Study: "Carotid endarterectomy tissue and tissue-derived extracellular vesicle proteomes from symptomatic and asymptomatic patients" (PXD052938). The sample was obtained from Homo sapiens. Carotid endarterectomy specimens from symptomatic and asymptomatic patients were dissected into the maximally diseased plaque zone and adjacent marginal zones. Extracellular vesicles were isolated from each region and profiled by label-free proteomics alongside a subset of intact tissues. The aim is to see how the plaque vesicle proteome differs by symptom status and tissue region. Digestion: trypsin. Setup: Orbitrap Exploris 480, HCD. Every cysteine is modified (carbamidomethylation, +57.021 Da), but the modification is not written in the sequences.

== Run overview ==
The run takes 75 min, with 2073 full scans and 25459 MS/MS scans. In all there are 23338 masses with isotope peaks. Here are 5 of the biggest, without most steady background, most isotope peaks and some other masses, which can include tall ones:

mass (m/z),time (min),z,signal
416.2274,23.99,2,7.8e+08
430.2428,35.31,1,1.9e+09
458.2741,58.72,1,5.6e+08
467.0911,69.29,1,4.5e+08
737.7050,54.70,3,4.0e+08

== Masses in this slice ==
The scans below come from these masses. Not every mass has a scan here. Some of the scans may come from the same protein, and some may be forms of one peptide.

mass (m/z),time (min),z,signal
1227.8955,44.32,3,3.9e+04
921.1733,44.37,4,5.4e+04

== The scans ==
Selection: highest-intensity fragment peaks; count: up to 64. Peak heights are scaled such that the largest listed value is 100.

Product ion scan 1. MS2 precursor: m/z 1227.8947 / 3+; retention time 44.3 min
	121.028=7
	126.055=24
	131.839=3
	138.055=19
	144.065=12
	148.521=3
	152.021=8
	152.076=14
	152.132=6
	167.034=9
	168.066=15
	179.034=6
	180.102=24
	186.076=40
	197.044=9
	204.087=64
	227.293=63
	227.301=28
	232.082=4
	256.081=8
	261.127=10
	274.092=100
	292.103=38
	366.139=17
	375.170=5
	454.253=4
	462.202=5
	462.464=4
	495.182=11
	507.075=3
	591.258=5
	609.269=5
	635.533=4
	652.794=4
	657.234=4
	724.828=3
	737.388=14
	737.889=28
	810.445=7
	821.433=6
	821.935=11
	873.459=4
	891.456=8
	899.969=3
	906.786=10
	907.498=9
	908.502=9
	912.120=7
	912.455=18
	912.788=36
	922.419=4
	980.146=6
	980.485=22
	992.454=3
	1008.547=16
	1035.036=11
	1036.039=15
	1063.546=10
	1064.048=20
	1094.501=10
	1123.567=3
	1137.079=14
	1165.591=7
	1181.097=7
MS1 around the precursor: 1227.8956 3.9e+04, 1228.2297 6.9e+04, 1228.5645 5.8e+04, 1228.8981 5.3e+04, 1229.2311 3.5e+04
Top candidate: IM[+15.9949]NSFGPSAATPAPPGVDTPPPSRPEK and O-linked sugar of composition HexNAc1Hex1NeuAc2 (+947.323 Da), position not fixed by the fragments (prob. 90%)
Ions assigned: 810.445 (y7), 907.498 (y8), 454.253 (y8^2), 1008.547 (y9), 1123.567 (y10), 737.388 (y14^2), 821.433 (y16^2), 1035.036 (y21^2), 1063.546 (y22^2), 1137.079 (y23^2), 261.127 (b2), 375.170 (b3), 462.202 (b4), 609.269 (b5), 992.454 (b10), 591.258 (b5-18), 138.055 (ox HexNAc fragment), 144.065 (ox HexNAc fragment), 168.066 (ox HexNAc-2H2O), 186.076 (ox HexNAc-H2O), 204.087 (ox HexNAc), 274.092 (ox NeuAc-H2O), 292.103 (ox NeuAc), 366.139 (ox HexHexNAc), 657.234 (ox HexHexNAcNeuAc), 912.120 (Y0^3), 821.935 (y16^2+i), 908.502 (y8+i), 912.455 (Y0^3+i), 912.788 (Y0^3+2i), 1064.048 (y22^2+i)

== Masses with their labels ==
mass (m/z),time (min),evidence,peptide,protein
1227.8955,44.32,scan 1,"IM[+15.9949]NSFGPSAATPAPPGVDTPPPSRPEK plus O-linked sugar of composition HexNAc1Hex1NeuAc2 (+947.323 Da), site not determined",COL6A3
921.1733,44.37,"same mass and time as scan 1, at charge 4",IM[+15.9949]NSFGPSAATPAPPGVDTPPPSRPEK + O-linked sugar of composition HexNAc1Hex1NeuAc2 (+947.323 Da) (site open),COL6A3